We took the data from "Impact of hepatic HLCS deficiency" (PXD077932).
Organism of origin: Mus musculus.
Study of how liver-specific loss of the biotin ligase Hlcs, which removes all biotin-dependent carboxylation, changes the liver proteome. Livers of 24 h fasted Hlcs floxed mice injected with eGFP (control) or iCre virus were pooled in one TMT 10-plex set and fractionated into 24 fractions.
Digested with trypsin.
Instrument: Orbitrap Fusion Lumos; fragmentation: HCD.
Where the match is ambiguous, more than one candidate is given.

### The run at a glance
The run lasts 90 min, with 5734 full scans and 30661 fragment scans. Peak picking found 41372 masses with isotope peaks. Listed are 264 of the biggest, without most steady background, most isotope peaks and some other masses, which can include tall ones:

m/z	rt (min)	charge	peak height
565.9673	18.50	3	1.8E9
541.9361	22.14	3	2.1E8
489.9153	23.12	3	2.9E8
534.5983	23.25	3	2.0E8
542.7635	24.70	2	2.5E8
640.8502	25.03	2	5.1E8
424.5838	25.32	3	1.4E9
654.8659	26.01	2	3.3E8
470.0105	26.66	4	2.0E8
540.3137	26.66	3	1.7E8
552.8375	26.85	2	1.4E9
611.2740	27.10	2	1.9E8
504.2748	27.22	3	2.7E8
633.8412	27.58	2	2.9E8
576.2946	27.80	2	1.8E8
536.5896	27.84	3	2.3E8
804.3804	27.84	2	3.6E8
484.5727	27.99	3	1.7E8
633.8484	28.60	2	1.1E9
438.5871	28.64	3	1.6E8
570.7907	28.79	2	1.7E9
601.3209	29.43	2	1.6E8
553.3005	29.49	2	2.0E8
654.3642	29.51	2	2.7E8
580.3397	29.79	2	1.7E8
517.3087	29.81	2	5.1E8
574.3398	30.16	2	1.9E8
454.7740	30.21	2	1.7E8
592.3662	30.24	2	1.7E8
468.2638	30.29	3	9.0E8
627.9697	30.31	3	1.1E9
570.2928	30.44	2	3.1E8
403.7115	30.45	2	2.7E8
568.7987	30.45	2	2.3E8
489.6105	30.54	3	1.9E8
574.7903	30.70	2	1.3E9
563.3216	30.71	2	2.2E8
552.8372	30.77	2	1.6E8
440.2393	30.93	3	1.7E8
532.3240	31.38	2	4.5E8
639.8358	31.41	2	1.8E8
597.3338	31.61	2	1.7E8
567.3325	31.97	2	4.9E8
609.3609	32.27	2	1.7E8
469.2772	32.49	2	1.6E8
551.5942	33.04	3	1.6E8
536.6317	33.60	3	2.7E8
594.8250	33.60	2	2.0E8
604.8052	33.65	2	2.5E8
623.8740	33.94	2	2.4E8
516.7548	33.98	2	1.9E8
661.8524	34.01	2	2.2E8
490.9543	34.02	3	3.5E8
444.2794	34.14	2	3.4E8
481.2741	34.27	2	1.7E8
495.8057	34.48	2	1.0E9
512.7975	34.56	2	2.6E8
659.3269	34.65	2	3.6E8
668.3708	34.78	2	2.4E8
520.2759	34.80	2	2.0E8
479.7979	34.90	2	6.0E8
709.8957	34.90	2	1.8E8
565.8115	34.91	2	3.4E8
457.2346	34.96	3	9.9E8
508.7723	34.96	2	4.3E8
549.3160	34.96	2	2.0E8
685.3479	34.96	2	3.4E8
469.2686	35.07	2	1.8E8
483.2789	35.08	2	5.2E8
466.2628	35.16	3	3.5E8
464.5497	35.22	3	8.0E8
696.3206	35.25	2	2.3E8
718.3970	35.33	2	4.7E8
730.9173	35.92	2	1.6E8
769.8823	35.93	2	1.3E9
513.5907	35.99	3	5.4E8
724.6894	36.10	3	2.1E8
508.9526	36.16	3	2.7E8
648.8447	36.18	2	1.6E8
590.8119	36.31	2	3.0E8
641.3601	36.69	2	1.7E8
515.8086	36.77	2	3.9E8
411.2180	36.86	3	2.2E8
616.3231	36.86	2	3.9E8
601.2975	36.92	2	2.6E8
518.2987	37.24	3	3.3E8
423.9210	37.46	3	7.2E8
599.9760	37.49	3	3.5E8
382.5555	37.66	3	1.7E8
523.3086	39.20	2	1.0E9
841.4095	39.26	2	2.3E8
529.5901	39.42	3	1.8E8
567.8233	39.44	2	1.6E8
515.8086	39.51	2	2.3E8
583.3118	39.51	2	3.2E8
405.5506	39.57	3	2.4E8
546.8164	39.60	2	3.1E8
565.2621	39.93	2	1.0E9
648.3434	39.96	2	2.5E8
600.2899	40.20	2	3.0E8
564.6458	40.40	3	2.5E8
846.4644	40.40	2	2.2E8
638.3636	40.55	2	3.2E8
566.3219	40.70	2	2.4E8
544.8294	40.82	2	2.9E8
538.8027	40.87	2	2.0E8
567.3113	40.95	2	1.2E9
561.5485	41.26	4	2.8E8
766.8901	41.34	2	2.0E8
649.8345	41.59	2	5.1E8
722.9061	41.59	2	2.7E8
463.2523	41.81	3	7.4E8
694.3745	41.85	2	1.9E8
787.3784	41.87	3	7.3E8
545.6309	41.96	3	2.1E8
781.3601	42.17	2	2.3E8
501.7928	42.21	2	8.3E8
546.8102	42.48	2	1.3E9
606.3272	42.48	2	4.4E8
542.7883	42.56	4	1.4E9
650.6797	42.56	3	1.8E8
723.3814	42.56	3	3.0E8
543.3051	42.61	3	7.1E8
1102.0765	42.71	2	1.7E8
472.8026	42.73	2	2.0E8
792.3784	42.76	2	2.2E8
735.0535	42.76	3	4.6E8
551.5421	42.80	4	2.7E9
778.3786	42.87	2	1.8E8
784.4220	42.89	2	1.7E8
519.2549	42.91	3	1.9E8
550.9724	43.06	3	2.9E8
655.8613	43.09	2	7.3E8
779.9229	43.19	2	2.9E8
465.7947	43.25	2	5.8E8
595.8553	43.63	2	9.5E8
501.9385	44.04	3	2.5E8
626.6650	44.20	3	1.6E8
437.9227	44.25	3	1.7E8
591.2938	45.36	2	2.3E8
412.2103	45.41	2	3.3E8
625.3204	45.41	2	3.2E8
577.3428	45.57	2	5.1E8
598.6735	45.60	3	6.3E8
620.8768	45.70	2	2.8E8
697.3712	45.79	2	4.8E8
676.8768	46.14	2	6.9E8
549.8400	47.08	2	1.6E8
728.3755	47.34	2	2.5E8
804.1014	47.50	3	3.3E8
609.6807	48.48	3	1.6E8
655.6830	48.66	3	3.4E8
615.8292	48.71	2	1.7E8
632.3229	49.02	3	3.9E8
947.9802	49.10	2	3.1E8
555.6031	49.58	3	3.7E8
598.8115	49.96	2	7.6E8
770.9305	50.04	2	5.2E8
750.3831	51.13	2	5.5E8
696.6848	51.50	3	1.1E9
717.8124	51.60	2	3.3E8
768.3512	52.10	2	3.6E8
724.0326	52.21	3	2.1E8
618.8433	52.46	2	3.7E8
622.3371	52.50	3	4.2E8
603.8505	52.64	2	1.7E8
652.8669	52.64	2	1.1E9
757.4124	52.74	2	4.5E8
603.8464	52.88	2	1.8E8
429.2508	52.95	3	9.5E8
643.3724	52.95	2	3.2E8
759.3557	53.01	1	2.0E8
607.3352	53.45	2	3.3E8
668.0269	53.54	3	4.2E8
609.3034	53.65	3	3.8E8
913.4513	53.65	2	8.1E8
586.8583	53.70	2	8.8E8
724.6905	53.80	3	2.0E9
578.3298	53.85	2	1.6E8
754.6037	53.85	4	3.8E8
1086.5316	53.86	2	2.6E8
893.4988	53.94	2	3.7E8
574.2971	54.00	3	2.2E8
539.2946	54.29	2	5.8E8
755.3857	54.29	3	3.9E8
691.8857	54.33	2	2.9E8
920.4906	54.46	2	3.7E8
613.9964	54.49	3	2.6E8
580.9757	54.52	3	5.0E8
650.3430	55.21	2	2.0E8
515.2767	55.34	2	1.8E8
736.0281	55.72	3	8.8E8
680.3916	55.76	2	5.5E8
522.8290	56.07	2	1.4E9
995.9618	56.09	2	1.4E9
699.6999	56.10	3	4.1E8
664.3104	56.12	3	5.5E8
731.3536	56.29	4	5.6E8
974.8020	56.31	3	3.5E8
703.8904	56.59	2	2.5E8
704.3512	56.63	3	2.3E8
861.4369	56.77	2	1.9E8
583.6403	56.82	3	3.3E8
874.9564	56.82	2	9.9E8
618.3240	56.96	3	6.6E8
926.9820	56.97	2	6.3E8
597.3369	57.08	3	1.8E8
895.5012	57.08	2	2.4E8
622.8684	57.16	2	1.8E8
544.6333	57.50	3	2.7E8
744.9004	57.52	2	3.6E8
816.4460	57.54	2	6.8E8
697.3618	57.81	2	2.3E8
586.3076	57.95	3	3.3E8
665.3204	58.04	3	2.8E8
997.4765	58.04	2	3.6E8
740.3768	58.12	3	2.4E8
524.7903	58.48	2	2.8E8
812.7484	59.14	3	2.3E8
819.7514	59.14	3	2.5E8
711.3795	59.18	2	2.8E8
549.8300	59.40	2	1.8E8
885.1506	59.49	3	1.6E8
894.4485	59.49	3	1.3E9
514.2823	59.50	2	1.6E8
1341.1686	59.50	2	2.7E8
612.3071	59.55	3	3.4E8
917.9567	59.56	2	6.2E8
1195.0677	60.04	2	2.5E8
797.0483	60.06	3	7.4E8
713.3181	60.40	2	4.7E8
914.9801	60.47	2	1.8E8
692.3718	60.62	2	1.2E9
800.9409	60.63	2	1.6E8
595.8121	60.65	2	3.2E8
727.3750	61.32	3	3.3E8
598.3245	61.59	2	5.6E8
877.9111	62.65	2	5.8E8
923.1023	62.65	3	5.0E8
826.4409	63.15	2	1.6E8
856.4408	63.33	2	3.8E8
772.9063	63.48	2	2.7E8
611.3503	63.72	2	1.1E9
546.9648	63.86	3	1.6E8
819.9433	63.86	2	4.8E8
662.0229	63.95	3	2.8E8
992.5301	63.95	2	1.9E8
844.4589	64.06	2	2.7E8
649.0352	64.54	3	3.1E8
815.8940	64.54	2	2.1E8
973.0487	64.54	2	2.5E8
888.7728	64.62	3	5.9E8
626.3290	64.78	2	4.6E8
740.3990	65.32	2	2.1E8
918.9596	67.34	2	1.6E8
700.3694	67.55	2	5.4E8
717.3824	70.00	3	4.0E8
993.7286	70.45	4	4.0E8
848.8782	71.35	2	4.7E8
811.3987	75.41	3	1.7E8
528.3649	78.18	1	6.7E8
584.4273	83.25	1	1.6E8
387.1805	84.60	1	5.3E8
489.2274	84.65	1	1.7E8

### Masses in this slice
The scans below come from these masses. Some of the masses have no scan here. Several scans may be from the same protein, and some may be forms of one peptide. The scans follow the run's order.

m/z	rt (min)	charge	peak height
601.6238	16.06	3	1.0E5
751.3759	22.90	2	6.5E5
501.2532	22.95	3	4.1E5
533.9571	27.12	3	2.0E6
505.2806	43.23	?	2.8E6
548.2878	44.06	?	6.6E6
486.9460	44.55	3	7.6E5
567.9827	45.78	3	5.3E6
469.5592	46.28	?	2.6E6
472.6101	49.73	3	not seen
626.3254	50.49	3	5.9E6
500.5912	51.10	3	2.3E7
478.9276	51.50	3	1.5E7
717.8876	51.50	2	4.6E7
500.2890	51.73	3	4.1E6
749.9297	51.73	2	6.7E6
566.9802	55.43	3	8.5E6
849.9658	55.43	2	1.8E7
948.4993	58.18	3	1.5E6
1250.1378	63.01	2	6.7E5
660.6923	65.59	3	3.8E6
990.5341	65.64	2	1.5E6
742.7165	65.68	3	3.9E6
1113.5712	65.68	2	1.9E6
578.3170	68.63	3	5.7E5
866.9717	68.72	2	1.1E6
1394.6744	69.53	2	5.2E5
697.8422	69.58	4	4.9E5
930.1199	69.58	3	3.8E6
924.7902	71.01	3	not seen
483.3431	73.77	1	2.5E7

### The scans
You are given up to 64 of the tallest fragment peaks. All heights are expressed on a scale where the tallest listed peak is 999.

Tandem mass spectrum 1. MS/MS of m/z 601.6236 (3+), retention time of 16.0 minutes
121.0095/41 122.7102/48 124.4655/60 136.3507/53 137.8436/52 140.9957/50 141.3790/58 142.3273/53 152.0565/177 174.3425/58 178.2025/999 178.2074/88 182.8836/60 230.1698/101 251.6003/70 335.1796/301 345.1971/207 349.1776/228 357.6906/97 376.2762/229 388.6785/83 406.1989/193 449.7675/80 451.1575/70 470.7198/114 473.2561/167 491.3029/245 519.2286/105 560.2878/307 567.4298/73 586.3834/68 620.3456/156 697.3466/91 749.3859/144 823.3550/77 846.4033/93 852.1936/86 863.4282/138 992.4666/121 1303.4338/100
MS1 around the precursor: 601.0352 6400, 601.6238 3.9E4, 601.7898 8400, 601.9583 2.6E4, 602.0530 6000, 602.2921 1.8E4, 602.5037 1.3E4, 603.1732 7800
Marked peaks:
376.2762 y1 +K(+229.16)
491.3029 y2 +D
620.3456 y3 +E
749.3859 y4 +E
863.4282 y5 +N
992.4666 y6 +E
345.1971 b1 +(+229.16)-D
473.2561 b2 +Q
560.2878 b3 +S
697.3466 b4 +H
349.1776 b4²⁺
406.1989 b5²⁺ +N
470.7198 b6²⁺ +E
846.4033 y5-NH3
519.2286 b7-NH3²⁺
230.1698 tag ion
Proposed peptide: (+229.16)-DQSHNENEEDK(+229.16) (high, 99%)

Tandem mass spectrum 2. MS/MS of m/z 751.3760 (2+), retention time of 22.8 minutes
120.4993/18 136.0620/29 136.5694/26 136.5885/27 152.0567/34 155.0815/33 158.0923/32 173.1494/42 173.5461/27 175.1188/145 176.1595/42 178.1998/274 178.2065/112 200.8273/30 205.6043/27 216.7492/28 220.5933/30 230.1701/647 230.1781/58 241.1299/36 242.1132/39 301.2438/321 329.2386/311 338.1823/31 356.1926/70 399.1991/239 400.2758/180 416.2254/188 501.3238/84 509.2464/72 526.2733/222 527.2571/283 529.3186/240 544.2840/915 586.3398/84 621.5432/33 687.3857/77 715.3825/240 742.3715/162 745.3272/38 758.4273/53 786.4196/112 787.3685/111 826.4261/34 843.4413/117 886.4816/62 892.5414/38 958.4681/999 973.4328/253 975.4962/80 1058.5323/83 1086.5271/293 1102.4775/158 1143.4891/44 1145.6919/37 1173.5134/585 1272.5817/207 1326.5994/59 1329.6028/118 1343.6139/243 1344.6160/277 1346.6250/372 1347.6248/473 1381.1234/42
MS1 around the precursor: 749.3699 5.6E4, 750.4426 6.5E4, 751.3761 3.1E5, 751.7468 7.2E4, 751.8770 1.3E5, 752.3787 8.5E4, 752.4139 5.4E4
Marked peaks:
175.1188 y1 +R
416.2254 y4 +PGS
544.2840 y5 +Q
787.3685 y8 +AGD
973.4328 y10 +GE
1102.4775 y11 +E
1173.5134 y12 +A
329.2386 b1 +(+229.16)-V
400.2758 b2 +A
529.3186 b3 +E
586.3398 b4 +G
715.3825 b5 +E
786.4196 b6 +A
843.4413 b7 +G
958.4681 b8 +D
1086.5271 b9 +Q
158.0923 y1-NH3
399.1991 y4-NH3
526.2733 y5-H2O
527.2571 y5-NH3
301.2438 a1
501.3238 a3
687.3857 a5
758.4273 a6
1058.5323 a9
742.3715 precursor-H2O²⁺
155.0815 internal PG
242.1132 internal PGS
230.1701 tag ion
Proposed peptide: (+229.16)-VAEGEAGDQPGSR (high, 99%)

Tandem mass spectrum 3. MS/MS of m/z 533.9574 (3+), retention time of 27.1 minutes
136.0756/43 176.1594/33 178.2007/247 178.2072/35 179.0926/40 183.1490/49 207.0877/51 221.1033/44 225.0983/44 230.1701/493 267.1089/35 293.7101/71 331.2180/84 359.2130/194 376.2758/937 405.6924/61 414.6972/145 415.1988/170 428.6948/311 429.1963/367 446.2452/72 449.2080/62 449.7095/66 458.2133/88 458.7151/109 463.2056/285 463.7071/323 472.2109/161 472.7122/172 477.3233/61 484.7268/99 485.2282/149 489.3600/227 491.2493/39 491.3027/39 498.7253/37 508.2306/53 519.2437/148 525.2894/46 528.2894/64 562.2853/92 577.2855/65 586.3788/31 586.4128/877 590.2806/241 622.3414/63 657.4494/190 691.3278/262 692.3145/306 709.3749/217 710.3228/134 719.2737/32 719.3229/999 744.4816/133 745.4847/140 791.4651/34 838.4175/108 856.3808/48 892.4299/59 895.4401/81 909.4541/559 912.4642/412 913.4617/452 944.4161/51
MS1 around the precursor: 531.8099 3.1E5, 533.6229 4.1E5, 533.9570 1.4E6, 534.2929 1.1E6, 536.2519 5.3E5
Marked peaks:
376.2758 y1 +K(+229.16)
489.3600 y2 +I
586.4128 y3 +P
293.7101 y3²⁺
657.4494 y4 +A
744.4816 y5 +S
359.2130 b1 +(+229.16)-E
519.2437 b2 +C(+57.02)
590.2806 b3 +A
719.3229 b4 +E
856.3808 b5 +H
428.6948 b5²⁺
472.2109 b6²⁺ +S
463.2056 b6-H2O²⁺
498.7253 b7-H2O²⁺
331.2180 a1
491.2493 a2
562.2853 a3
691.3278 a4
207.0877 internal HS-H2O
225.0983 internal HS
267.1089 internal EH
230.1701 tag ion
463.7071 b6-H2O²⁺ 13C
472.7122 b6²⁺ 13C
Proposed peptide: (+229.16)-EC(+57.02)AEHSAPIK(+229.16) (high, 99%)

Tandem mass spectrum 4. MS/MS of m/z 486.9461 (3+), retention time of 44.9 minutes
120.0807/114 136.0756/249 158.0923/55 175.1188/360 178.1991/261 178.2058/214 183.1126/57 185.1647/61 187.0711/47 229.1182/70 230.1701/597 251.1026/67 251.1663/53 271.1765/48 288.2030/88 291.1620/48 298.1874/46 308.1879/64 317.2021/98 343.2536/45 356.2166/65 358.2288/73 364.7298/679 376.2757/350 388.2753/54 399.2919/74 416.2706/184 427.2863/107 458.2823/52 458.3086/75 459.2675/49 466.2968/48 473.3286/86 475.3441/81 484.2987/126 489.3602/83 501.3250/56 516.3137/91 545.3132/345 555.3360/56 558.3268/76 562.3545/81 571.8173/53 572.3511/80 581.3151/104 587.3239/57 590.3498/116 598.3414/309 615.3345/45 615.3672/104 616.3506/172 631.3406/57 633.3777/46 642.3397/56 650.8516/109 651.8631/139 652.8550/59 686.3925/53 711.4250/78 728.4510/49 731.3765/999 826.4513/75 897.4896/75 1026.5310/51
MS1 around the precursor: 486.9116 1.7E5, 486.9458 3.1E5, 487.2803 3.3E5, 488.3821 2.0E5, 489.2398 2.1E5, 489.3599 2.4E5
Marked peaks:
175.1188 y1 +R
501.3250 y4 +GLR
251.1663 y4²⁺
615.3672 y5 +N
308.1879 y5²⁺
728.4510 y6 +I
364.7298 y6²⁺
571.8173 y10²⁺
317.2021 b1 +(+229.16)-S
416.2706 b2 +V
545.3132 b3 +E
616.3506 b4 +A
731.3765 b5 +D
158.0923 y1-NH3
484.2987 y4-NH3
711.4250 y6-NH3
356.2166 y6-NH3²⁺
897.4896 y8-NH3
1026.5310 y9-NH3
598.3414 b4-H2O
826.4513 b6-H2O
388.2753 a2
187.0711 internal AD
229.1182 internal VE
230.1701 tag ion
Proposed peptide: (+229.16)-SVEADINGLRR (high, 99%)

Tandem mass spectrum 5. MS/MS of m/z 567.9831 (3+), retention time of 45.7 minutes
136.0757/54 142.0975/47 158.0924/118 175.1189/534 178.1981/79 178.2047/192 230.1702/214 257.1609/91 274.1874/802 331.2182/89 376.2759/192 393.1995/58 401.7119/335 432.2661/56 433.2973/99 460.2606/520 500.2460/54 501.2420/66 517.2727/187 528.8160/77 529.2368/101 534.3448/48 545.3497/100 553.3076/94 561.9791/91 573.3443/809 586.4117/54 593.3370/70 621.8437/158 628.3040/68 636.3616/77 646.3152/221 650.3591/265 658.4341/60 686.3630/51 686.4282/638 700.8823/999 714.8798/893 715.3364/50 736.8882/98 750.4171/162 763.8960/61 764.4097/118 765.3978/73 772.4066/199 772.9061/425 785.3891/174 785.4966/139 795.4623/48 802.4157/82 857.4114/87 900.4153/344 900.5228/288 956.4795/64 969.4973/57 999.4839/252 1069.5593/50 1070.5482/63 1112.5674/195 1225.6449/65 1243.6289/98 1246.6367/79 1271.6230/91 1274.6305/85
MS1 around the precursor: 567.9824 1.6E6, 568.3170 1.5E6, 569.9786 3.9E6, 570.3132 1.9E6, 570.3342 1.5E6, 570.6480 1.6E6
Marked peaks:
175.1189 y1 +R
274.1874 y2 +V
517.2727 y4 +NE
646.3152 y5 +E
802.4157 y6 +R
401.7119 y6²⁺
621.8437 y10²⁺
686.3630 y11²⁺ +E
331.2182 b1 +(+229.16)-T
460.2606 b2 +E
573.3443 b3 +L
686.4282 b4 +L
785.4966 b5 +V
900.5228 b6 +D
528.8160 b7²⁺ +R
593.3370 b8²⁺ +E
650.3591 b9²⁺ +N
714.8798 b10²⁺ +E
764.4097 b11²⁺ +V
158.0924 y1-NH3
257.1609 y2-NH3
500.2460 y4-NH3
628.3040 y5-H2O
785.3891 y6-NH3
393.1995 y6-NH3²⁺
900.4153 y7-NH3
999.4839 y8-NH3
1112.5674 y9-NH3
1225.6449 y10-NH3
432.2661 a2
545.3497 a3
658.4341 a4
561.9791 precursor-H2O³⁺
529.2368 internal RENE
230.1702 tag ion
Proposed peptide: (+229.16)-TELLVDRENEVR (high, 99%)

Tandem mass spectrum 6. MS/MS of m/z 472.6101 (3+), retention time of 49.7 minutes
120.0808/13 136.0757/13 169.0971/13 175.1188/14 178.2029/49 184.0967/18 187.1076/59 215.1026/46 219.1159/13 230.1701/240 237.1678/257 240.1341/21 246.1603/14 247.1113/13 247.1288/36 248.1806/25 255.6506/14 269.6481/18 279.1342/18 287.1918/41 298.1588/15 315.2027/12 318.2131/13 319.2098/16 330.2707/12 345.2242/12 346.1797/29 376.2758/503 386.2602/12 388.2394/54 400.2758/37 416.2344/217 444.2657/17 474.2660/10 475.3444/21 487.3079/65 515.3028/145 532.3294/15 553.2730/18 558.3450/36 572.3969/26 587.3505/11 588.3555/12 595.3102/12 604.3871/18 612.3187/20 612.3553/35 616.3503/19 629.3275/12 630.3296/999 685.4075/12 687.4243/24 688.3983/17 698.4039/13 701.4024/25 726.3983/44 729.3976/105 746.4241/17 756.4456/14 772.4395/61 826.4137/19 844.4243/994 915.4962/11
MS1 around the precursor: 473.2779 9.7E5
Marked peaks:
376.2758 y1 +K(+229.16)
237.1678 y2²⁺ +P
572.3969 y3 +V
687.4243 y4 +D
287.1918 b1 +(+229.16)-G
416.2344 b2 +E
515.3028 b3 +V
630.3296 b4 +D
729.3976 b5 +V
844.4243 b6 +D
612.3187 b4-H2O
826.4137 b6-H2O
388.2394 a2
487.3079 a3
701.4024 a5
187.1076 internal VD-CO
215.1026 internal VD
230.1701 tag ion
Proposed peptide: (+229.16)-GEVDVDVPK(+229.16) (high, 99%)

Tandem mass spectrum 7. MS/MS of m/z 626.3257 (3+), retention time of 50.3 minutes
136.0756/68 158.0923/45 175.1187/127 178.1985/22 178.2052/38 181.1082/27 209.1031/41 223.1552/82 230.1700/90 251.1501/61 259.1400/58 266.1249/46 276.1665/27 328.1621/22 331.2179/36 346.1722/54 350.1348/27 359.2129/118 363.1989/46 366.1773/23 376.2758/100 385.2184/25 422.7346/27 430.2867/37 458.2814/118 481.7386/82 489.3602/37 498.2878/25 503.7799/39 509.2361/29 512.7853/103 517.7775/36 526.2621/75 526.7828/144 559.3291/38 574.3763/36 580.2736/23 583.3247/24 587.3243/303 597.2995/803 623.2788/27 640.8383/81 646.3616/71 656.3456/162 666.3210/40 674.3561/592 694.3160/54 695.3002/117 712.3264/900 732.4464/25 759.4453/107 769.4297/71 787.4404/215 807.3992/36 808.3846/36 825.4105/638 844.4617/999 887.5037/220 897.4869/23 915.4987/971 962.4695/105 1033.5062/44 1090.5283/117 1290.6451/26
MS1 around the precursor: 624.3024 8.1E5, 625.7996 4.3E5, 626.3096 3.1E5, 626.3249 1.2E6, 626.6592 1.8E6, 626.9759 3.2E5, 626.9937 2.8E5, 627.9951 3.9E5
Marked peaks:
175.1187 y1 +R
276.1665 y2 +T
363.1989 y3 +S
526.2621 y4 +Y
597.2995 y5 +A
712.3264 y6 +N(+0.98)
825.4105 y7 +L
962.4695 y8 +H
481.7386 y8²⁺
1033.5062 y9 +A
1090.5283 y10 +G
1290.6451 y12 +SI
359.2129 b1 +(+229.16)-E
458.2814 b2 +V
587.3243 b3 +E
674.3561 b4 +S
787.4404 b5 +I
844.4617 b6 +G
915.4987 b7 +A
526.7828 b8²⁺ +H
583.3247 b9²⁺ +L
640.8383 b10²⁺ +N(+0.98)
158.0923 y1-NH3
259.1400 y2-NH3
346.1722 y3-NH3
509.2361 y4-NH3
580.2736 y5-NH3
694.3160 y6-H2O
695.3002 y6-NH3
807.3992 y7-H2O
808.3846 y7-NH3
656.3456 b4-H2O
769.4297 b5-H2O
897.4869 b7-H2O
517.7775 b8-H2O²⁺
331.2179 a1
430.2867 a2
559.3291 a3
646.3616 a4
759.4453 a5
887.5037 a7
181.1082 internal AH-CO
209.1031 internal AH
223.1552 internal HL-CO
251.1501 internal HL
266.1249 internal GAH
350.1348 internal N(+0.98)AY
366.1773 internal HLN(+0.98)
136.0756 Imm-Y
230.1700 tag ion
Proposed peptide: (+229.16)-EVESIGAHLN(+0.98)AYSTR (high, 99%)

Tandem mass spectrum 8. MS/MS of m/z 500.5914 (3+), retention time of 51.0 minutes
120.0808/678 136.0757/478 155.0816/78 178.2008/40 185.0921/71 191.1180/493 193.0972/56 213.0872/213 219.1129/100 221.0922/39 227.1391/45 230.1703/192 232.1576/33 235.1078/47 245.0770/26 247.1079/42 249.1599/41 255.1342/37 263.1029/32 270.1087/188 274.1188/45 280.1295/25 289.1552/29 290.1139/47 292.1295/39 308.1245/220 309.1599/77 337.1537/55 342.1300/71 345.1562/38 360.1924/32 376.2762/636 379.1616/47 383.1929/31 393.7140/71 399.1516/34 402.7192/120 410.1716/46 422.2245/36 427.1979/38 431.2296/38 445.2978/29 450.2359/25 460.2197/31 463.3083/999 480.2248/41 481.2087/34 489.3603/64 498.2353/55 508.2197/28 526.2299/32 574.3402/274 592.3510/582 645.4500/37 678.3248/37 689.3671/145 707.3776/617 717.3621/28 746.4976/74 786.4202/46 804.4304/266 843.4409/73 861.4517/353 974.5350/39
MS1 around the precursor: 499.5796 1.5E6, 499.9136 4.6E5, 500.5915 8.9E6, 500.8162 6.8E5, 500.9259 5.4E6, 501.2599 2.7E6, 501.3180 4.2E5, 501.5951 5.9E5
Marked peaks: -
Proposed peptide: not identified

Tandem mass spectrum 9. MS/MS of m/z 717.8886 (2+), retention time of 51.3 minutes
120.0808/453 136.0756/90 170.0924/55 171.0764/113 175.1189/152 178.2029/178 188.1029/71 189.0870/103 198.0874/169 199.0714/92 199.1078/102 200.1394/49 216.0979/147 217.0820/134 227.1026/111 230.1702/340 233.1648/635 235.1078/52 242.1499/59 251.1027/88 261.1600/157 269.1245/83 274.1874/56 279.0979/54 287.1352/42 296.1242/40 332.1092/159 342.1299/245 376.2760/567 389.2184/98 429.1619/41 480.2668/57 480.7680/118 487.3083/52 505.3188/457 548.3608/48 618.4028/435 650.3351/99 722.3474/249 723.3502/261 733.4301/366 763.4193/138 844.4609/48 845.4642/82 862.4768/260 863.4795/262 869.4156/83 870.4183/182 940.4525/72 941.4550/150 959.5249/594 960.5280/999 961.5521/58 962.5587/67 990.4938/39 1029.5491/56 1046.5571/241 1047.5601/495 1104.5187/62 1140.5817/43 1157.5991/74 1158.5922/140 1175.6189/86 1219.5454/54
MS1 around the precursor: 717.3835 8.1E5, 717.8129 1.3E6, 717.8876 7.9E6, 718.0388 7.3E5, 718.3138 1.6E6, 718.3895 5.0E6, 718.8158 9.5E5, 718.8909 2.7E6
Marked peaks:
376.2760 y1 +K(+229.16)
505.3188 y2 +E
618.4028 y3 +L
733.4301 y4 +D
862.4768 y5 +E
959.5249 y6 +P
480.2668 y6²⁺
1046.5571 y7 +S
261.1600 b2 +FI
389.2184 b3 +Q
487.3083 y2-H2O
844.4609 y5-H2O
1157.5991 y8-NH3
233.1648 a2
188.1029 internal QS-CO
198.0874 internal QS-H2O
199.1078 internal PE-CO
216.0979 internal QS
227.1026 internal PE
242.1499 internal IQ
342.1299 internal PED
429.1619 internal SPED
120.0808 Imm-F
230.1702 tag ion
863.4795 y5 13C
Proposed peptide: FIQSPEDLEK(+229.16) (high, 99%)

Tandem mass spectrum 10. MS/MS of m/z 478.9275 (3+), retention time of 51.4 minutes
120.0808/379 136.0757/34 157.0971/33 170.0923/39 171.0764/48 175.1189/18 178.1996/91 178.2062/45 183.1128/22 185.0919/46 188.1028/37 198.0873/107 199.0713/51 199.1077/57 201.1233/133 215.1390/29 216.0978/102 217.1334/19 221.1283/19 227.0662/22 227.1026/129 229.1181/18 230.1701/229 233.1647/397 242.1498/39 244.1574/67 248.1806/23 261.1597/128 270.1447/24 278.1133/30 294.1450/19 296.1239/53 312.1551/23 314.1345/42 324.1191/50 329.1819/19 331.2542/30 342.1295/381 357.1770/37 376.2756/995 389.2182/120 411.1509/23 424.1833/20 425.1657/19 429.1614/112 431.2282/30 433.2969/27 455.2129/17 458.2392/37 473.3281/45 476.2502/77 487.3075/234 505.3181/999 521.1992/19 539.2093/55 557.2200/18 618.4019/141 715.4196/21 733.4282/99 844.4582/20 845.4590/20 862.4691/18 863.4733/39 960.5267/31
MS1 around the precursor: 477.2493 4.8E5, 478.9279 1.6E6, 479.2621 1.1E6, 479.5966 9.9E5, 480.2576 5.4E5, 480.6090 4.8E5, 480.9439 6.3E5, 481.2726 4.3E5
Same neutral mass as scan 9, in a different charge state and at about the same time. Recurring here: scan 9's b2, b3, y1, y2, y3, y4 and y5.
Marked peaks:
376.2756 y1 +K(+229.16)
505.3181 y2 +E
618.4019 y3 +L
733.4282 y4 +D
862.4691 y5 +E
261.1597 b2 +FI
389.2182 b3 +Q
476.2502 b4 +S
487.3075 y2-H2O
244.1574 y2-H2O²⁺
715.4196 y4-H2O
844.4582 y5-H2O
458.2392 b4-H2O
233.1647 a2
157.0971 internal SP-CO
185.0919 internal SP
188.1028 internal QS-CO
198.0873 internal QS-H2O
199.1077 internal PE-CO
201.1233 internal DL-CO
216.0978 internal QS
227.1026 internal PE
229.1181 internal DL
242.1498 internal IQ
296.1239 internal SPE-H2O
314.1345 internal SPE
324.1191 internal PED-H2O
329.1819 internal IQS
342.1295 internal PED
429.1614 internal SPED
455.2129 internal PEDL
120.0808 Imm-F
230.1701 tag ion
845.4590 y5-H2O 13C
Proposed peptide: FIQSPEDLEK(+229.16) (high, 99%)

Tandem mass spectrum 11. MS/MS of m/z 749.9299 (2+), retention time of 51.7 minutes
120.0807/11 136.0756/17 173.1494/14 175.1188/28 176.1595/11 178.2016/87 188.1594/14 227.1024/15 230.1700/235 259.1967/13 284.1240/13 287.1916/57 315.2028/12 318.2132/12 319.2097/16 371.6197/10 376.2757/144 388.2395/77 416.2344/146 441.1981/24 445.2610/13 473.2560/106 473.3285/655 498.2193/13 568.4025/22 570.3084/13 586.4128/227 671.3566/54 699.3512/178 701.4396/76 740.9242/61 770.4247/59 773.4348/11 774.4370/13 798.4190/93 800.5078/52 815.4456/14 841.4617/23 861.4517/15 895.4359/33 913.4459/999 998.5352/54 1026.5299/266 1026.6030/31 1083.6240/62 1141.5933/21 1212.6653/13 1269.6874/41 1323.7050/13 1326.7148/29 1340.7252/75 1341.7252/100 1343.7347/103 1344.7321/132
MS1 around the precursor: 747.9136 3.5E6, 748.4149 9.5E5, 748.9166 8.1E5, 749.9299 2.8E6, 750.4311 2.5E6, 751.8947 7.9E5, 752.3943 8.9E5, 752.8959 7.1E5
Marked peaks:
376.2757 y1 +K(+229.16)
473.3285 y2 +P
586.4128 y3 +I
701.4396 y4 +D
800.5078 y5 +V
1026.6030 y7 +PE
1083.6240 y8 +G
1212.6653 y9 +E
287.1916 b1 +(+229.16)-G
416.2344 b2 +E
473.2560 b3 +G
570.3084 b4 +P
699.3512 b5 +E
798.4190 b6 +V
913.4459 b7 +D
1026.5299 b8 +I
568.4025 y3-H2O
895.4359 b7-H2O
259.1967 a1
388.2395 a2
445.2610 a3
671.3566 a5
770.4247 a6
998.5352 a8
740.9242 precursor-H2O²⁺
227.1024 internal PE
284.1240 internal EGP
441.1981 internal PEVD
230.1700 tag ion
Proposed peptide: (+229.16)-GEGPEVDIPK(+229.16) (high, 99%)

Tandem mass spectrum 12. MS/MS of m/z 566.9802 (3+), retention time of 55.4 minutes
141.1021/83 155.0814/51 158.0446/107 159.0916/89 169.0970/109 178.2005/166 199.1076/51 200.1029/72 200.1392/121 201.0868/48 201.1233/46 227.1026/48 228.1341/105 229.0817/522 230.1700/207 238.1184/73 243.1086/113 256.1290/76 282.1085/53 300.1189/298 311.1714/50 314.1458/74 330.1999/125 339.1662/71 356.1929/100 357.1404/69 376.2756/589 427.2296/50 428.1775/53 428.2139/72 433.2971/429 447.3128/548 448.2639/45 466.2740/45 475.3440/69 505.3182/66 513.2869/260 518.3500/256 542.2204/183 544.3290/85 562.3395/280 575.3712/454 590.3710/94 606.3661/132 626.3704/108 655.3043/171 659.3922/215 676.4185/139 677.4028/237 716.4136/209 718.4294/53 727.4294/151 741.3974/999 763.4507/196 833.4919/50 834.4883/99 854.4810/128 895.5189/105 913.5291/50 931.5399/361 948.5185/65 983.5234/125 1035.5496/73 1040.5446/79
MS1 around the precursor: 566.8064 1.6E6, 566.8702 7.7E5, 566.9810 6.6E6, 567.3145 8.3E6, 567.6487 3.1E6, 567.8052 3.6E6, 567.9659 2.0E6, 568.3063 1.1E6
Marked peaks:
376.2756 y1 +K(+229.16)
433.2971 y2 +G
562.3395 y3 +E
659.3922 y4 +P
330.1999 y4²⁺
716.4136 y5 +G
513.2869 b3 +(+229.16)-GPE
626.3704 b4 +I
741.3974 b5 +D
854.4810 b6 +I
983.5234 b7 +E
1040.5446 b8 +G
544.3290 y3-H2O
230.1700 tag ion
Proposed peptide: (+229.16)-GPEIDIEGPEGK(+229.16) (high, 99%)

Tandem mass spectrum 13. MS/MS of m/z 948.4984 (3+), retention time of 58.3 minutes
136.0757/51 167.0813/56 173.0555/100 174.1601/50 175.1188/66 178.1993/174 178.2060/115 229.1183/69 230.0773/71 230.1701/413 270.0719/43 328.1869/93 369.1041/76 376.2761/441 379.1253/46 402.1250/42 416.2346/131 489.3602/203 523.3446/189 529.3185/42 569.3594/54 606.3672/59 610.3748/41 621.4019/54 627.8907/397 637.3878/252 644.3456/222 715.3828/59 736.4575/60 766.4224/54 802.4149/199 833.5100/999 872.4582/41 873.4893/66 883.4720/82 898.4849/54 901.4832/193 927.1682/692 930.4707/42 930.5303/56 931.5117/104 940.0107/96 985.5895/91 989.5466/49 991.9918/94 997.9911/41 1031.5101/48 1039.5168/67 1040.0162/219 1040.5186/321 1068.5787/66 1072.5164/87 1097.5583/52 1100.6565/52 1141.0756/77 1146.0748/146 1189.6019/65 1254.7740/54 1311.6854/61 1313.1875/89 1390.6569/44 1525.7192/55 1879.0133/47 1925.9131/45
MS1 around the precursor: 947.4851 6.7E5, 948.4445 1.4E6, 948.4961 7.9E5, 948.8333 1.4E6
Marked peaks:
376.2761 y1 +K(+229.16)
489.3602 y2 +I
985.5895 y7
1254.7740 y9 +LR
627.8907 y9²⁺
416.2346 b2 +(+229.16)-GE
529.3185 b3 +I
644.3456 b4 +D
715.3828 b5 +A
802.4149 b6 +S
901.4832 b7 +V
1879.0133 y15-CH4SO
883.4720 b7-H2O
1525.7192 b13-CH4SO
997.9911 b17-H2O²⁺
873.4893 a7
927.1682 precursor-CH4SO³⁺
328.1869 internal VDI
230.1701 tag ion
Proposed peptide: (+229.16)-GEIDASVPEM(+15.99)EADLRGPQVDIK(+229.16) (fairly high, 90%)

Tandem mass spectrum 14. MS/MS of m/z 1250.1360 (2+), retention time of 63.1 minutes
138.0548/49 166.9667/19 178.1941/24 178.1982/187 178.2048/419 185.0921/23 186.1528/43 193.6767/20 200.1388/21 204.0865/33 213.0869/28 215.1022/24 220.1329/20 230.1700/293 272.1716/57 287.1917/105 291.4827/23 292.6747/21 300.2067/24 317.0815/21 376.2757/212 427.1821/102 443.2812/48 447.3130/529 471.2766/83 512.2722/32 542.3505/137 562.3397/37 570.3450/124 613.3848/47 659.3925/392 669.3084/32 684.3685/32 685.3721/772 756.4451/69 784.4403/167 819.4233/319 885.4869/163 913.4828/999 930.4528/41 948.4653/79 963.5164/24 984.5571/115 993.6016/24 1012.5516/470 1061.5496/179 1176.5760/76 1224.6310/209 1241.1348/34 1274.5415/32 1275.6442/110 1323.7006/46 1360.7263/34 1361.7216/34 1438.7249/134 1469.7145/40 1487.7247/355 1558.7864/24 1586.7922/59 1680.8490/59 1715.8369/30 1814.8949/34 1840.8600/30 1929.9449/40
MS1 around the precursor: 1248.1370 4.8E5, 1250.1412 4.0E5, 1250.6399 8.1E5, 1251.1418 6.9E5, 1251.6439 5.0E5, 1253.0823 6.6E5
Marked peaks:
376.2757 y1 +K(+229.16)
447.3130 y2 +A
562.3397 y3 +D
659.3925 y4 +P
819.4233 y5 +C(+57.02)
948.4653 y6 +E
1061.5496 y7 +L
1176.5760 y8 +D
1275.6442 y9 +V
1487.7247 y11 +PD
1586.7922 y12 +V
1715.8369 y13 +E
1814.8949 y14 +V
1929.9449 y15 +D
287.1917 b1 +(+229.16)-G
471.2766 b3 +PS
570.3450 b4 +V
685.3721 b5 +D
784.4403 b6 +V
913.4828 b7 +E
1012.5516 b8 +V
1224.6310 b10 +PD
1323.7006 b11 +V
1438.7249 b12 +D
1680.8490 b14 +LE
930.4528 y6-H2O
1469.7145 y11-H2O
443.2812 a3
542.3505 a4
756.4451 a6
885.4869 a7
984.5571 a8
1241.1348 precursor-H2O²⁺
185.0921 internal PS
213.0869 internal PD
215.1022 internal VD
427.1821 internal PDVD
669.3084 internal PDVDLE
230.1700 tag ion
Proposed peptide: (+229.16)-GPSVDVEVPDVDLEC(+57.02)PDAK(+229.16) (high, 99%)

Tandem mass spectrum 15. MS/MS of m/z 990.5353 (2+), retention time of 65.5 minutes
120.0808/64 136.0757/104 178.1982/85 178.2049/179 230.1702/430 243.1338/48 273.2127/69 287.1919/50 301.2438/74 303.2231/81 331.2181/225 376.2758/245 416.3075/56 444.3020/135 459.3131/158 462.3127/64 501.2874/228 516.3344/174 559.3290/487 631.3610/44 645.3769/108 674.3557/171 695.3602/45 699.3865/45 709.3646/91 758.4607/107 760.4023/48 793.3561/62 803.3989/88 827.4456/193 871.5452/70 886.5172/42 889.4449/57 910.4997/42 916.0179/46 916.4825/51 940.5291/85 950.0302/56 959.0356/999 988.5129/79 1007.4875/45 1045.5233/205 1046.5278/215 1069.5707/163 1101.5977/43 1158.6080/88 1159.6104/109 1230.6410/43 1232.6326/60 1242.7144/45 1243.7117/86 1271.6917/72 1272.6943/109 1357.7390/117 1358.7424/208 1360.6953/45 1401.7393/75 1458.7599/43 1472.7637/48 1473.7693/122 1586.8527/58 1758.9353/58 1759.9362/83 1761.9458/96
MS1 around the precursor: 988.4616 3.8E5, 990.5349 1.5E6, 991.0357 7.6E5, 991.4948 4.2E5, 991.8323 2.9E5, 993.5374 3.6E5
Marked peaks:
376.2758 y1 +K(+229.16)
331.2181 b1 +(+229.16)-T
444.3020 b2 +L
559.3290 b3 +N(+0.98)
674.3557 b4 +D
803.3989 b5 +E
916.4825 b6 +L
1045.5233 b7 +E
1158.6080 b8 +I
1271.6917 b9 +I
459.3131 y2-CH4SO
516.3344 y3-CH4SO
645.3769 y4-CH4SO
758.4607 y5-CH4SO
871.5452 y6-CH4SO
1242.7144 y9-CH4SO
1357.7390 y10-CH4SO
1472.7637 y11-CH4SO
303.2231 a1
416.3075 a2
230.1702 tag ion
1046.5278 b7 13C
1159.6104 b8 13C
1272.6943 b9 13C
Proposed peptide: (+229.16)-TLN(+0.98)DELEIIEGM(+15.99)K(+229.16) (high, 99%)

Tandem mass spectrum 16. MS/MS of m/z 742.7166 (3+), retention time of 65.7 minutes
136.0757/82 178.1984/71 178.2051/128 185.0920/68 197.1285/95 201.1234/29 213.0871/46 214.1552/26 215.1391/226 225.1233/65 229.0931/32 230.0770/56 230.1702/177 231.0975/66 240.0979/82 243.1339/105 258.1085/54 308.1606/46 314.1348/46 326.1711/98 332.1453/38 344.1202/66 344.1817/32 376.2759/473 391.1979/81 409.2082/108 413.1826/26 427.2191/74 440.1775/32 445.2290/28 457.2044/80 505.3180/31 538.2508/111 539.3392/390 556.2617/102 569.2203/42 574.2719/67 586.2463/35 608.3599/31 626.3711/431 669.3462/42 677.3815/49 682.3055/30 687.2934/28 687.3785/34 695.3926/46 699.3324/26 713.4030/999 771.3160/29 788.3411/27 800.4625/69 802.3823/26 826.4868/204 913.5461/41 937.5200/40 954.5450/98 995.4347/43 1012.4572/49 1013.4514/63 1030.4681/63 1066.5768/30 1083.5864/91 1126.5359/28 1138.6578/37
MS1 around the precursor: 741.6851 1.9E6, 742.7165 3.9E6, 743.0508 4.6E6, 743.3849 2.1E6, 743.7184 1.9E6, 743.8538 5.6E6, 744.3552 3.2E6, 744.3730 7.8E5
Marked peaks:
376.2759 y1 +K(+229.16)
539.3392 y2 +Y
626.3711 y3 +S
713.4030 y4 +S
826.4868 y5 +I
954.5450 y6 +Q
1083.5864 y7 +E
243.1339 b2 +EL
344.1817 b3 +T
445.2290 b4 +T
574.2719 b5 +E
802.3823 b7 +ID
1030.4681 b9 +NN
608.3599 y3-H2O
695.3926 y4-H2O
937.5200 y6-NH3
225.1233 b2-H2O
326.1711 b3-H2O
427.2191 b4-H2O
556.2617 b5-H2O
669.3462 b6-H2O
1012.4572 b9-H2O
1013.4514 b9-NH3
1126.5359 b10-NH3
215.1391 a2
201.1234 internal IS
213.0871 internal TE-H2O
229.0931 internal NN
230.0770 internal DN
231.0975 internal TE
240.0979 internal EQ-H2O
258.1085 internal EQ
314.1348 internal TTE-H2O
332.1453 internal TTE
344.1202 internal DNN
457.2044 internal IDNN
136.0757 Imm-Y
230.1702 tag ion
Proposed peptide: ELTTEIDNNIEQISSYK(+229.16) (high, 99%)

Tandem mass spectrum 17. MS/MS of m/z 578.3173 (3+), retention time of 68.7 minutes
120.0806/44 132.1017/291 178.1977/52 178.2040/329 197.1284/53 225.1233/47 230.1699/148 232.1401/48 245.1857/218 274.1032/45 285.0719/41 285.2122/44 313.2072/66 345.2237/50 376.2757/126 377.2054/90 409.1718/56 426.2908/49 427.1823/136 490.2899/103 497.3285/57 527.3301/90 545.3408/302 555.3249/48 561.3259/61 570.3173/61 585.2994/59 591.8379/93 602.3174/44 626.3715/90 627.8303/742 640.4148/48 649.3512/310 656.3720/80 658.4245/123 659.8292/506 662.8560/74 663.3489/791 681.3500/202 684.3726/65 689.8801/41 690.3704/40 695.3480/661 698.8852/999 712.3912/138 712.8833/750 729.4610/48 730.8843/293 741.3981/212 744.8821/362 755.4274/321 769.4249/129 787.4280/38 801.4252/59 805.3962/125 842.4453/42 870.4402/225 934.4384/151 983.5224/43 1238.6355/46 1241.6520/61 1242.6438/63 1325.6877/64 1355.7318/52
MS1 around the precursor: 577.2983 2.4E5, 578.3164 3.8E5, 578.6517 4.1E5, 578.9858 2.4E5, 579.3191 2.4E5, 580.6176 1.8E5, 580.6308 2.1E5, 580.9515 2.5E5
Marked peaks:
132.1017 y1 +L
245.1857 y2 +L
377.2054 b1 +(+229.16)-M(+15.99)
490.2899 b2 +L
561.3259 b3 +A
690.3704 b4 +E
805.3962 b5 +D
934.4384 b6 +E
602.3174 b8²⁺ +LR
659.8292 b9²⁺ +D
695.3480 b10²⁺ +A
744.8821 b11²⁺ +V
801.4252 b12²⁺ +L
426.2908 b2-CH4SO
497.3285 b3-CH4SO
626.3715 b4-CH4SO
741.3981 b5-CH4SO
870.4402 b6-CH4SO
983.5224 b7-CH4SO
1325.6877 b10-CH4SO
230.1699 tag ion
Proposed peptide: (+229.16)-M(+15.99)LAEDELRDAVLL (high, 99%)

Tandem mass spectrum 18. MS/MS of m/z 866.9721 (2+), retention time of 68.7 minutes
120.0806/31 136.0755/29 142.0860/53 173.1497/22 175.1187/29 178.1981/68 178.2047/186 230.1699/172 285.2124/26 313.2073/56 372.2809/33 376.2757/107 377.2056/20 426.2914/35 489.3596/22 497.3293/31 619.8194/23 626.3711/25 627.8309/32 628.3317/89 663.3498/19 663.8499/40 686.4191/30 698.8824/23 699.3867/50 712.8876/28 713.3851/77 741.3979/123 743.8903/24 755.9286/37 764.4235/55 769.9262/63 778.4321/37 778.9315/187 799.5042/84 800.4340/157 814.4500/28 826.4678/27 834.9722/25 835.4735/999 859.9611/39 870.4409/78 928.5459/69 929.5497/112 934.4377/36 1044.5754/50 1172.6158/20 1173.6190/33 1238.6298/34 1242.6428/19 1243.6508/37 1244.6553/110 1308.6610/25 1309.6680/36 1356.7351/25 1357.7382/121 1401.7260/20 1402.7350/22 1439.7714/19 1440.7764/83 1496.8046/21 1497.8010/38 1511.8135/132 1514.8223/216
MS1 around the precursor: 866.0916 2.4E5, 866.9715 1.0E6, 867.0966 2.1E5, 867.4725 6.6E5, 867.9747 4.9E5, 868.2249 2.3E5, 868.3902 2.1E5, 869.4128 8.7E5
Marked peaks:
686.4191 y6
799.5042 y7 +L
928.5459 y8 +E
1172.6158 y10 +ED
1243.6508 y11 +A
1356.7351 y12 +L
377.2056 b1 +(+229.16)-M(+15.99)
934.4377 b6
426.2914 b2-CH4SO
497.3293 b3-CH4SO
626.3711 b4-CH4SO
741.3979 b5-CH4SO
870.4409 b6-CH4SO
834.9722 precursor-CH4SO²⁺
230.1699 tag ion
Proposed peptide: (+229.16)-M(+15.99)LAEDELRDAVLL (medium, 80%) or none of these (very low, 20%)

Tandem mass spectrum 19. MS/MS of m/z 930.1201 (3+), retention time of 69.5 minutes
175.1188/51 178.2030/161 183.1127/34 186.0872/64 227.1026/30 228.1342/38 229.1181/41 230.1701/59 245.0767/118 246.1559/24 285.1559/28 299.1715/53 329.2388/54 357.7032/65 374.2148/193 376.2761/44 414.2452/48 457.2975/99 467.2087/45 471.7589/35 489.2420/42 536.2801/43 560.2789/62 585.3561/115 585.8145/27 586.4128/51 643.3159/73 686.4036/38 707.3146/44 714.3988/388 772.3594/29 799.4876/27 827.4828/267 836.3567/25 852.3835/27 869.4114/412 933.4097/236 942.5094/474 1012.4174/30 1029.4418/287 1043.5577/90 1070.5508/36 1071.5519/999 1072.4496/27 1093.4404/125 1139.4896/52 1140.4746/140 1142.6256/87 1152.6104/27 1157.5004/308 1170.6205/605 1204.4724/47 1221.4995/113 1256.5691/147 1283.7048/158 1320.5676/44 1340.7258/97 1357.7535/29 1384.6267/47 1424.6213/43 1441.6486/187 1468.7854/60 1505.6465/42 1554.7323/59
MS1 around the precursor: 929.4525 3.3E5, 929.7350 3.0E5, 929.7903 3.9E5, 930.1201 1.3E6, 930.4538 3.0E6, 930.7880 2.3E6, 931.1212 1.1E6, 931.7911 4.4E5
Marked peaks:
175.1188 y1 +R
246.1559 y2 +A
374.2148 y3 +Q
489.2420 y4 +D
560.2789 y5 +A
707.3146 y6 +M(+15.99)
836.3567 y7 +E
933.4097 y8 +P
467.2087 y8²⁺
1093.4404 y9 +C(+57.02)
1221.4995 y10 +Q
1320.5676 y11 +V
1505.6465 y13 +GQ
329.2388 b1 +(+229.16)-V
457.2975 b2 +Q
585.3561 b3 +Q
714.3988 b4 +E
827.4828 b5 +I
942.5094 b6 +D
1071.5519 b7 +E
1170.6205 b8 +V
1283.7048 b9 +I
1340.7258 b10 +G
1468.7854 b11 +Q
643.3159 y6-CH4SO
772.3594 y7-CH4SO
869.4114 y8-CH4SO
1029.4418 y9-CH4SO
1157.5004 y10-CH4SO
1204.4724 y10-NH3
1256.5691 y11-CH4SO
1384.6267 y12-CH4SO
1441.6486 y13-CH4SO
1554.7323 y14-CH4SO
1152.6104 b8-H2O
686.4036 a4
799.4876 a5
1043.5577 a7
1142.6256 a8
186.0872 internal GQ
227.1026 internal PE
228.1342 internal QV
229.1181 internal ID
245.0767 internal DE
285.1559 internal GQV
299.1715 internal IGQ
230.1701 tag ion
Proposed peptide: (+229.16)-VQQEIDEVIGQVQC(+57.02)PEM(+15.99)ADQAR (high, 99%)

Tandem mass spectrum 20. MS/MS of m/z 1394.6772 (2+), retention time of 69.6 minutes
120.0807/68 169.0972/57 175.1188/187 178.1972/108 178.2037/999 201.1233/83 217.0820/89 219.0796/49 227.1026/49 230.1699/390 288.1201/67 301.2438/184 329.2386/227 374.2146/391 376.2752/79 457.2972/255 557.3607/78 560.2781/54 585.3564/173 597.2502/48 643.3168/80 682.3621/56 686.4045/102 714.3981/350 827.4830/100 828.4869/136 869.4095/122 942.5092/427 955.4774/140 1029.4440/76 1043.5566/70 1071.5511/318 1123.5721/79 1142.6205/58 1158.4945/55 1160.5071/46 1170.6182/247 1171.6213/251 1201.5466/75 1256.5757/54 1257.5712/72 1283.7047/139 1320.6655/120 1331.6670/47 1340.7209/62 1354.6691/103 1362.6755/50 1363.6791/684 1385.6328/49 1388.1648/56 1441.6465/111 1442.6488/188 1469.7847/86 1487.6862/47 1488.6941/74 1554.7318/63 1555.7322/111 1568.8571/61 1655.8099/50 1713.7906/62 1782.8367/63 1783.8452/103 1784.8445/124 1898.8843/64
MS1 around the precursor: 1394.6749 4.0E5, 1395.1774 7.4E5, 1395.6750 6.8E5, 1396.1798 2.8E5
Same neutral mass as scan 19, at another charge and at about the same time. Recurring here: that scan's b6, b7, b8, b9, b10, y1, y3 and y5.
Marked peaks:
175.1188 y1 +R
374.2146 y3 +QA
560.2781 y5 +AD
329.2386 b1 +(+229.16)-V
457.2972 b2 +Q
585.3564 b3 +Q
714.3981 b4 +E
827.4830 b5 +I
942.5092 b6 +D
1071.5511 b7 +E
1170.6182 b8 +V
1283.7047 b9 +I
1340.7209 b10 +G
643.3168 y6-CH4SO
869.4095 y8-CH4SO
1029.4440 y9-CH4SO
1256.5757 y11-CH4SO
1441.6465 y13-CH4SO
1554.7318 y14-CH4SO
1782.8367 y16-CH4SO
301.2438 a1
557.3607 a3
686.4045 a4
1043.5566 a7
1142.6205 a8
1362.6755 precursor-CH4SO²⁺
230.1699 tag ion
1171.6213 b8 13C
1257.5712 y11-CH4SO 13C
1442.6488 y13-CH4SO 13C
1555.7322 y14-CH4SO 13C
1783.8452 y16-CH4SO 13C
1784.8445 y16-CH4SO 13C2
Proposed peptide: (+229.16)-VQQEIDEVIGQVQC(+57.02)PEM(+15.99)ADQAR (high, 99%)

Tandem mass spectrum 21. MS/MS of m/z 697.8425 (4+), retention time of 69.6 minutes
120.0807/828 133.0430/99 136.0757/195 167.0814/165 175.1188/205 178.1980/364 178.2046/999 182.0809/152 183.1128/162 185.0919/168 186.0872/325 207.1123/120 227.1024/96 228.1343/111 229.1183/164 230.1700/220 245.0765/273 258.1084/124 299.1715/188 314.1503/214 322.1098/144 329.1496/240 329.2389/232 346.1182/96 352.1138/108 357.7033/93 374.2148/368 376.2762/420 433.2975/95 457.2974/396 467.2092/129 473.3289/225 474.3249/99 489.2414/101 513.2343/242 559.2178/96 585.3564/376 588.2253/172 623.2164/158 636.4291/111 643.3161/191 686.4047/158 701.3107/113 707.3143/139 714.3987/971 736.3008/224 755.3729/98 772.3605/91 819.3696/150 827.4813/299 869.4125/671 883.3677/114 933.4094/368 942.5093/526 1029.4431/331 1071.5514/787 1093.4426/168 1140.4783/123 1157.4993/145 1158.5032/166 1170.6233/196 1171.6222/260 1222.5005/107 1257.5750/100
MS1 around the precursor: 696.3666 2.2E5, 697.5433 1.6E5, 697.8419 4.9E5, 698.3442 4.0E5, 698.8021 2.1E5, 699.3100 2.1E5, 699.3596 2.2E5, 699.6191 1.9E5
The same neutral mass as scan 20, in a different charge state and at about the same time. Shared peaks include scan 20's b3, b4, b5, b6, b7, b8, y1 and y3.
Marked peaks:
175.1188 y1 +R
374.2148 y3 +QA
489.2414 y4 +D
707.3143 y6 +M(+15.99)A
933.4094 y8 +PE
467.2092 y8²⁺
1093.4426 y9 +C(+57.02)
329.2389 b1 +(+229.16)-V
457.2974 b2 +Q
585.3564 b3 +Q
714.3987 b4 +E
827.4813 b5 +I
942.5093 b6 +D
1071.5514 b7 +E
1170.6233 b8 +V
643.3161 y6-CH4SO
772.3605 y7-CH4SO
869.4125 y8-CH4SO
1029.4431 y9-CH4SO
1157.4993 y10-CH4SO
686.4047 a4
299.1715 internal IGQ
133.0430 Imm-C(cam)
230.1700 tag ion
1158.5032 y10-CH4SO 13C
1171.6222 b8 13C
Proposed peptide: (+229.16)-VQQEIDEVIGQVQC(+57.02)PEM(+15.99)ADQAR (high, 99%)

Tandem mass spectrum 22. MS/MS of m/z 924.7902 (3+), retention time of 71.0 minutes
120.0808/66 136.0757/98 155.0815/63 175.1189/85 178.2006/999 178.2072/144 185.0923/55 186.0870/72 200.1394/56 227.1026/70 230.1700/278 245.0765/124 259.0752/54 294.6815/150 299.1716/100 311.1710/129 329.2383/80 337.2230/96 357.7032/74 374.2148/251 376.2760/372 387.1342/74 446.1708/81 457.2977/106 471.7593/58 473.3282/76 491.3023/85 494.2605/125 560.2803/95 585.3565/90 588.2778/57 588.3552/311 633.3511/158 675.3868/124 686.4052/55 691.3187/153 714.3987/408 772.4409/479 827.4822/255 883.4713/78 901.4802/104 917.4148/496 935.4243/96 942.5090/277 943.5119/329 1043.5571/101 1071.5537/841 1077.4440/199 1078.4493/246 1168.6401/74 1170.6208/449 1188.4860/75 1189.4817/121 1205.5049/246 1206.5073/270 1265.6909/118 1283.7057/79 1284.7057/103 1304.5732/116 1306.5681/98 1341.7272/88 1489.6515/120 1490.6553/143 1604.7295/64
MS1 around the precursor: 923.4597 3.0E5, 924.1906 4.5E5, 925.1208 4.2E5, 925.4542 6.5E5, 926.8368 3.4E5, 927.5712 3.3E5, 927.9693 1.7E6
Compared with scan 19, the neutral mass is about 15.99 Da lighter. The peaks in common include scan 19's b5, b6, b7, b8, b9, y1, y3 and y5. Shifted by that mass: scan 19's y6 to 691.3187, y8 to 917.4148, y9 to 1077.4440, y10 to 1205.5049, y11 to 1304.5732.
Marked peaks:
175.1189 y1 +R
374.2148 y3 +QA
560.2803 y5 +AD
691.3187 y6 +M
917.4148 y8 +PE
1077.4440 y9 +C(+57.02)
1205.5049 y10 +Q
1304.5732 y11 +V
1489.6515 y13 +GQ
329.2383 b1 +(+229.16)-V
457.2977 b2 +Q
585.3565 b3 +Q
714.3987 b4 +E
827.4822 b5 +I
942.5090 b6 +D
1071.5537 b7 +E
1170.6208 b8 +V
1283.7057 b9 +I
1188.4860 y10-NH3
1265.6909 b9-H2O
686.4052 a4
1043.5571 a7
186.0870 internal GQ
227.1026 internal PE
245.0765 internal DE
299.1716 internal IGQ
387.1342 internal C(+57.02)PE
446.1708 internal MADQ
230.1700 tag ion
943.5119 b6 13C
1078.4493 y9 13C
1206.5073 y10 13C
1284.7057 b9 13C
1490.6553 y13 13C
Proposed peptide: (+229.16)-VQQEIDEVIGQVQC(+57.02)PEMADQAR (high, 99%)

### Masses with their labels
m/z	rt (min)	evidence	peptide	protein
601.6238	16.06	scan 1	(+229.16)-DQSHNENEEDK(+229.16)	Coasy
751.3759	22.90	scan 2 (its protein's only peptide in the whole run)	(+229.16)-VAEGEAGDQPGSR	Toe1 (rests on one peptide)
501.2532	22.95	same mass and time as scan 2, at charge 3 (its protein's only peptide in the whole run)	(+229.16)-VAEGEAGDQPGSR	Toe1 (rests on one peptide)
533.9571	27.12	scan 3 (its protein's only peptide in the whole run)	(+229.16)-EC(+57.02)AEHSAPIK(+229.16)	Slc17a5 (rests on one peptide)
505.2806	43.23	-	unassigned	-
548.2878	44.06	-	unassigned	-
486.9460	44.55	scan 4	(+229.16)-SVEADINGLRR	KRT10 of Homo sapiens (or a close relative), a contaminant
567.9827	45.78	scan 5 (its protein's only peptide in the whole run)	(+229.16)-TELLVDRENEVR	Etnk2 (rests on one peptide)
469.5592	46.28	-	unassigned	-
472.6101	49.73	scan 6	(+229.16)-GEVDVDVPK(+229.16)	Ahnak
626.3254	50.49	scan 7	(+229.16)-EVESIGAHLN(+0.98)AYSTR	Uqcrc1
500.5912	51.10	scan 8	unassigned	-
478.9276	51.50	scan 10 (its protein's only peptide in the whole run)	FIQSPEDLEK(+229.16)	Gsta1 (or a close relative) (rests on one peptide)
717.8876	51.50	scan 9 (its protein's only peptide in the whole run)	FIQSPEDLEK(+229.16)	Gsta1 (or a close relative) (rests on one peptide)
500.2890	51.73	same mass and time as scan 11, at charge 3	(+229.16)-GEGPEVDIPK(+229.16)	Ahnak
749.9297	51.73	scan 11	(+229.16)-GEGPEVDIPK(+229.16)	Ahnak
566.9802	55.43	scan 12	(+229.16)-GPEIDIEGPEGK(+229.16)	Ahnak
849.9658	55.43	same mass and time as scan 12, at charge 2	(+229.16)-GPEIDIEGPEGK(+229.16)	Ahnak
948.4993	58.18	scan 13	(+229.16)-GEIDASVPEM(+15.99)EADLRGPQVDIK(+229.16)	Ahnak
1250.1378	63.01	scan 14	(+229.16)-GPSVDVEVPDVDLEC(+57.02)PDAK(+229.16)	Ahnak
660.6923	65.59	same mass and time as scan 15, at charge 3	(+229.16)-TLN(+0.98)DELEIIEGM(+15.99)K(+229.16)	Hspd1
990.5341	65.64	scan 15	(+229.16)-TLN(+0.98)DELEIIEGM(+15.99)K(+229.16)	Hspd1
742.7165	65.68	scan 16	ELTTEIDNNIEQISSYK(+229.16)	KRT10 of Homo sapiens (or a close relative), a contaminant
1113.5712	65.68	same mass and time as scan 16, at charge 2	ELTTEIDNNIEQISSYK(+229.16)	KRT10 of Homo sapiens (or a close relative), a contaminant
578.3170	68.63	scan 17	(+229.16)-M(+15.99)LAEDELRDAVLL	Arf1 (or a close relative)
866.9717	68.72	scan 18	(+229.16)-M(+15.99)LAEDELRDAVLL (uncertain)	Arf1 (or a close relative), if the peptide is right
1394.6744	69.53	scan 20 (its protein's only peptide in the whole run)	(+229.16)-VQQEIDEVIGQVQC(+57.02)PEM(+15.99)ADQAR	Cyp2d22 (rests on one peptide)
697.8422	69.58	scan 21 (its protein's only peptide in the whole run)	(+229.16)-VQQEIDEVIGQVQC(+57.02)PEM(+15.99)ADQAR	Cyp2d22 (rests on one peptide)
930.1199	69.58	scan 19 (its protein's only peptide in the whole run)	(+229.16)-VQQEIDEVIGQVQC(+57.02)PEM(+15.99)ADQAR	Cyp2d22 (rests on one peptide)
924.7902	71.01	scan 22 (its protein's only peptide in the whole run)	(+229.16)-VQQEIDEVIGQVQC(+57.02)PEMADQAR	Cyp2d22 (rests on one peptide)
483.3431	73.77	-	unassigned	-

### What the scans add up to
- Scans 4 and 16: 2 peptides of Keratin, type I cytoskeletal 10 (KRT10, P13645, Homo sapiens), a common contaminant. These scans cover residues 247-257 and 346-362 of its 584 residues. 1 of the peptides could also come from a close relative.
- Scans 6, 11, 12, 13 and 14: 5 peptides of AHNAK nucleoprotein (Ahnak, E9Q616). These scans cover residues 1520-1529, 1909-1930, 1998-2016, 2386-2394 and 4268-4279 of its 5656 residues.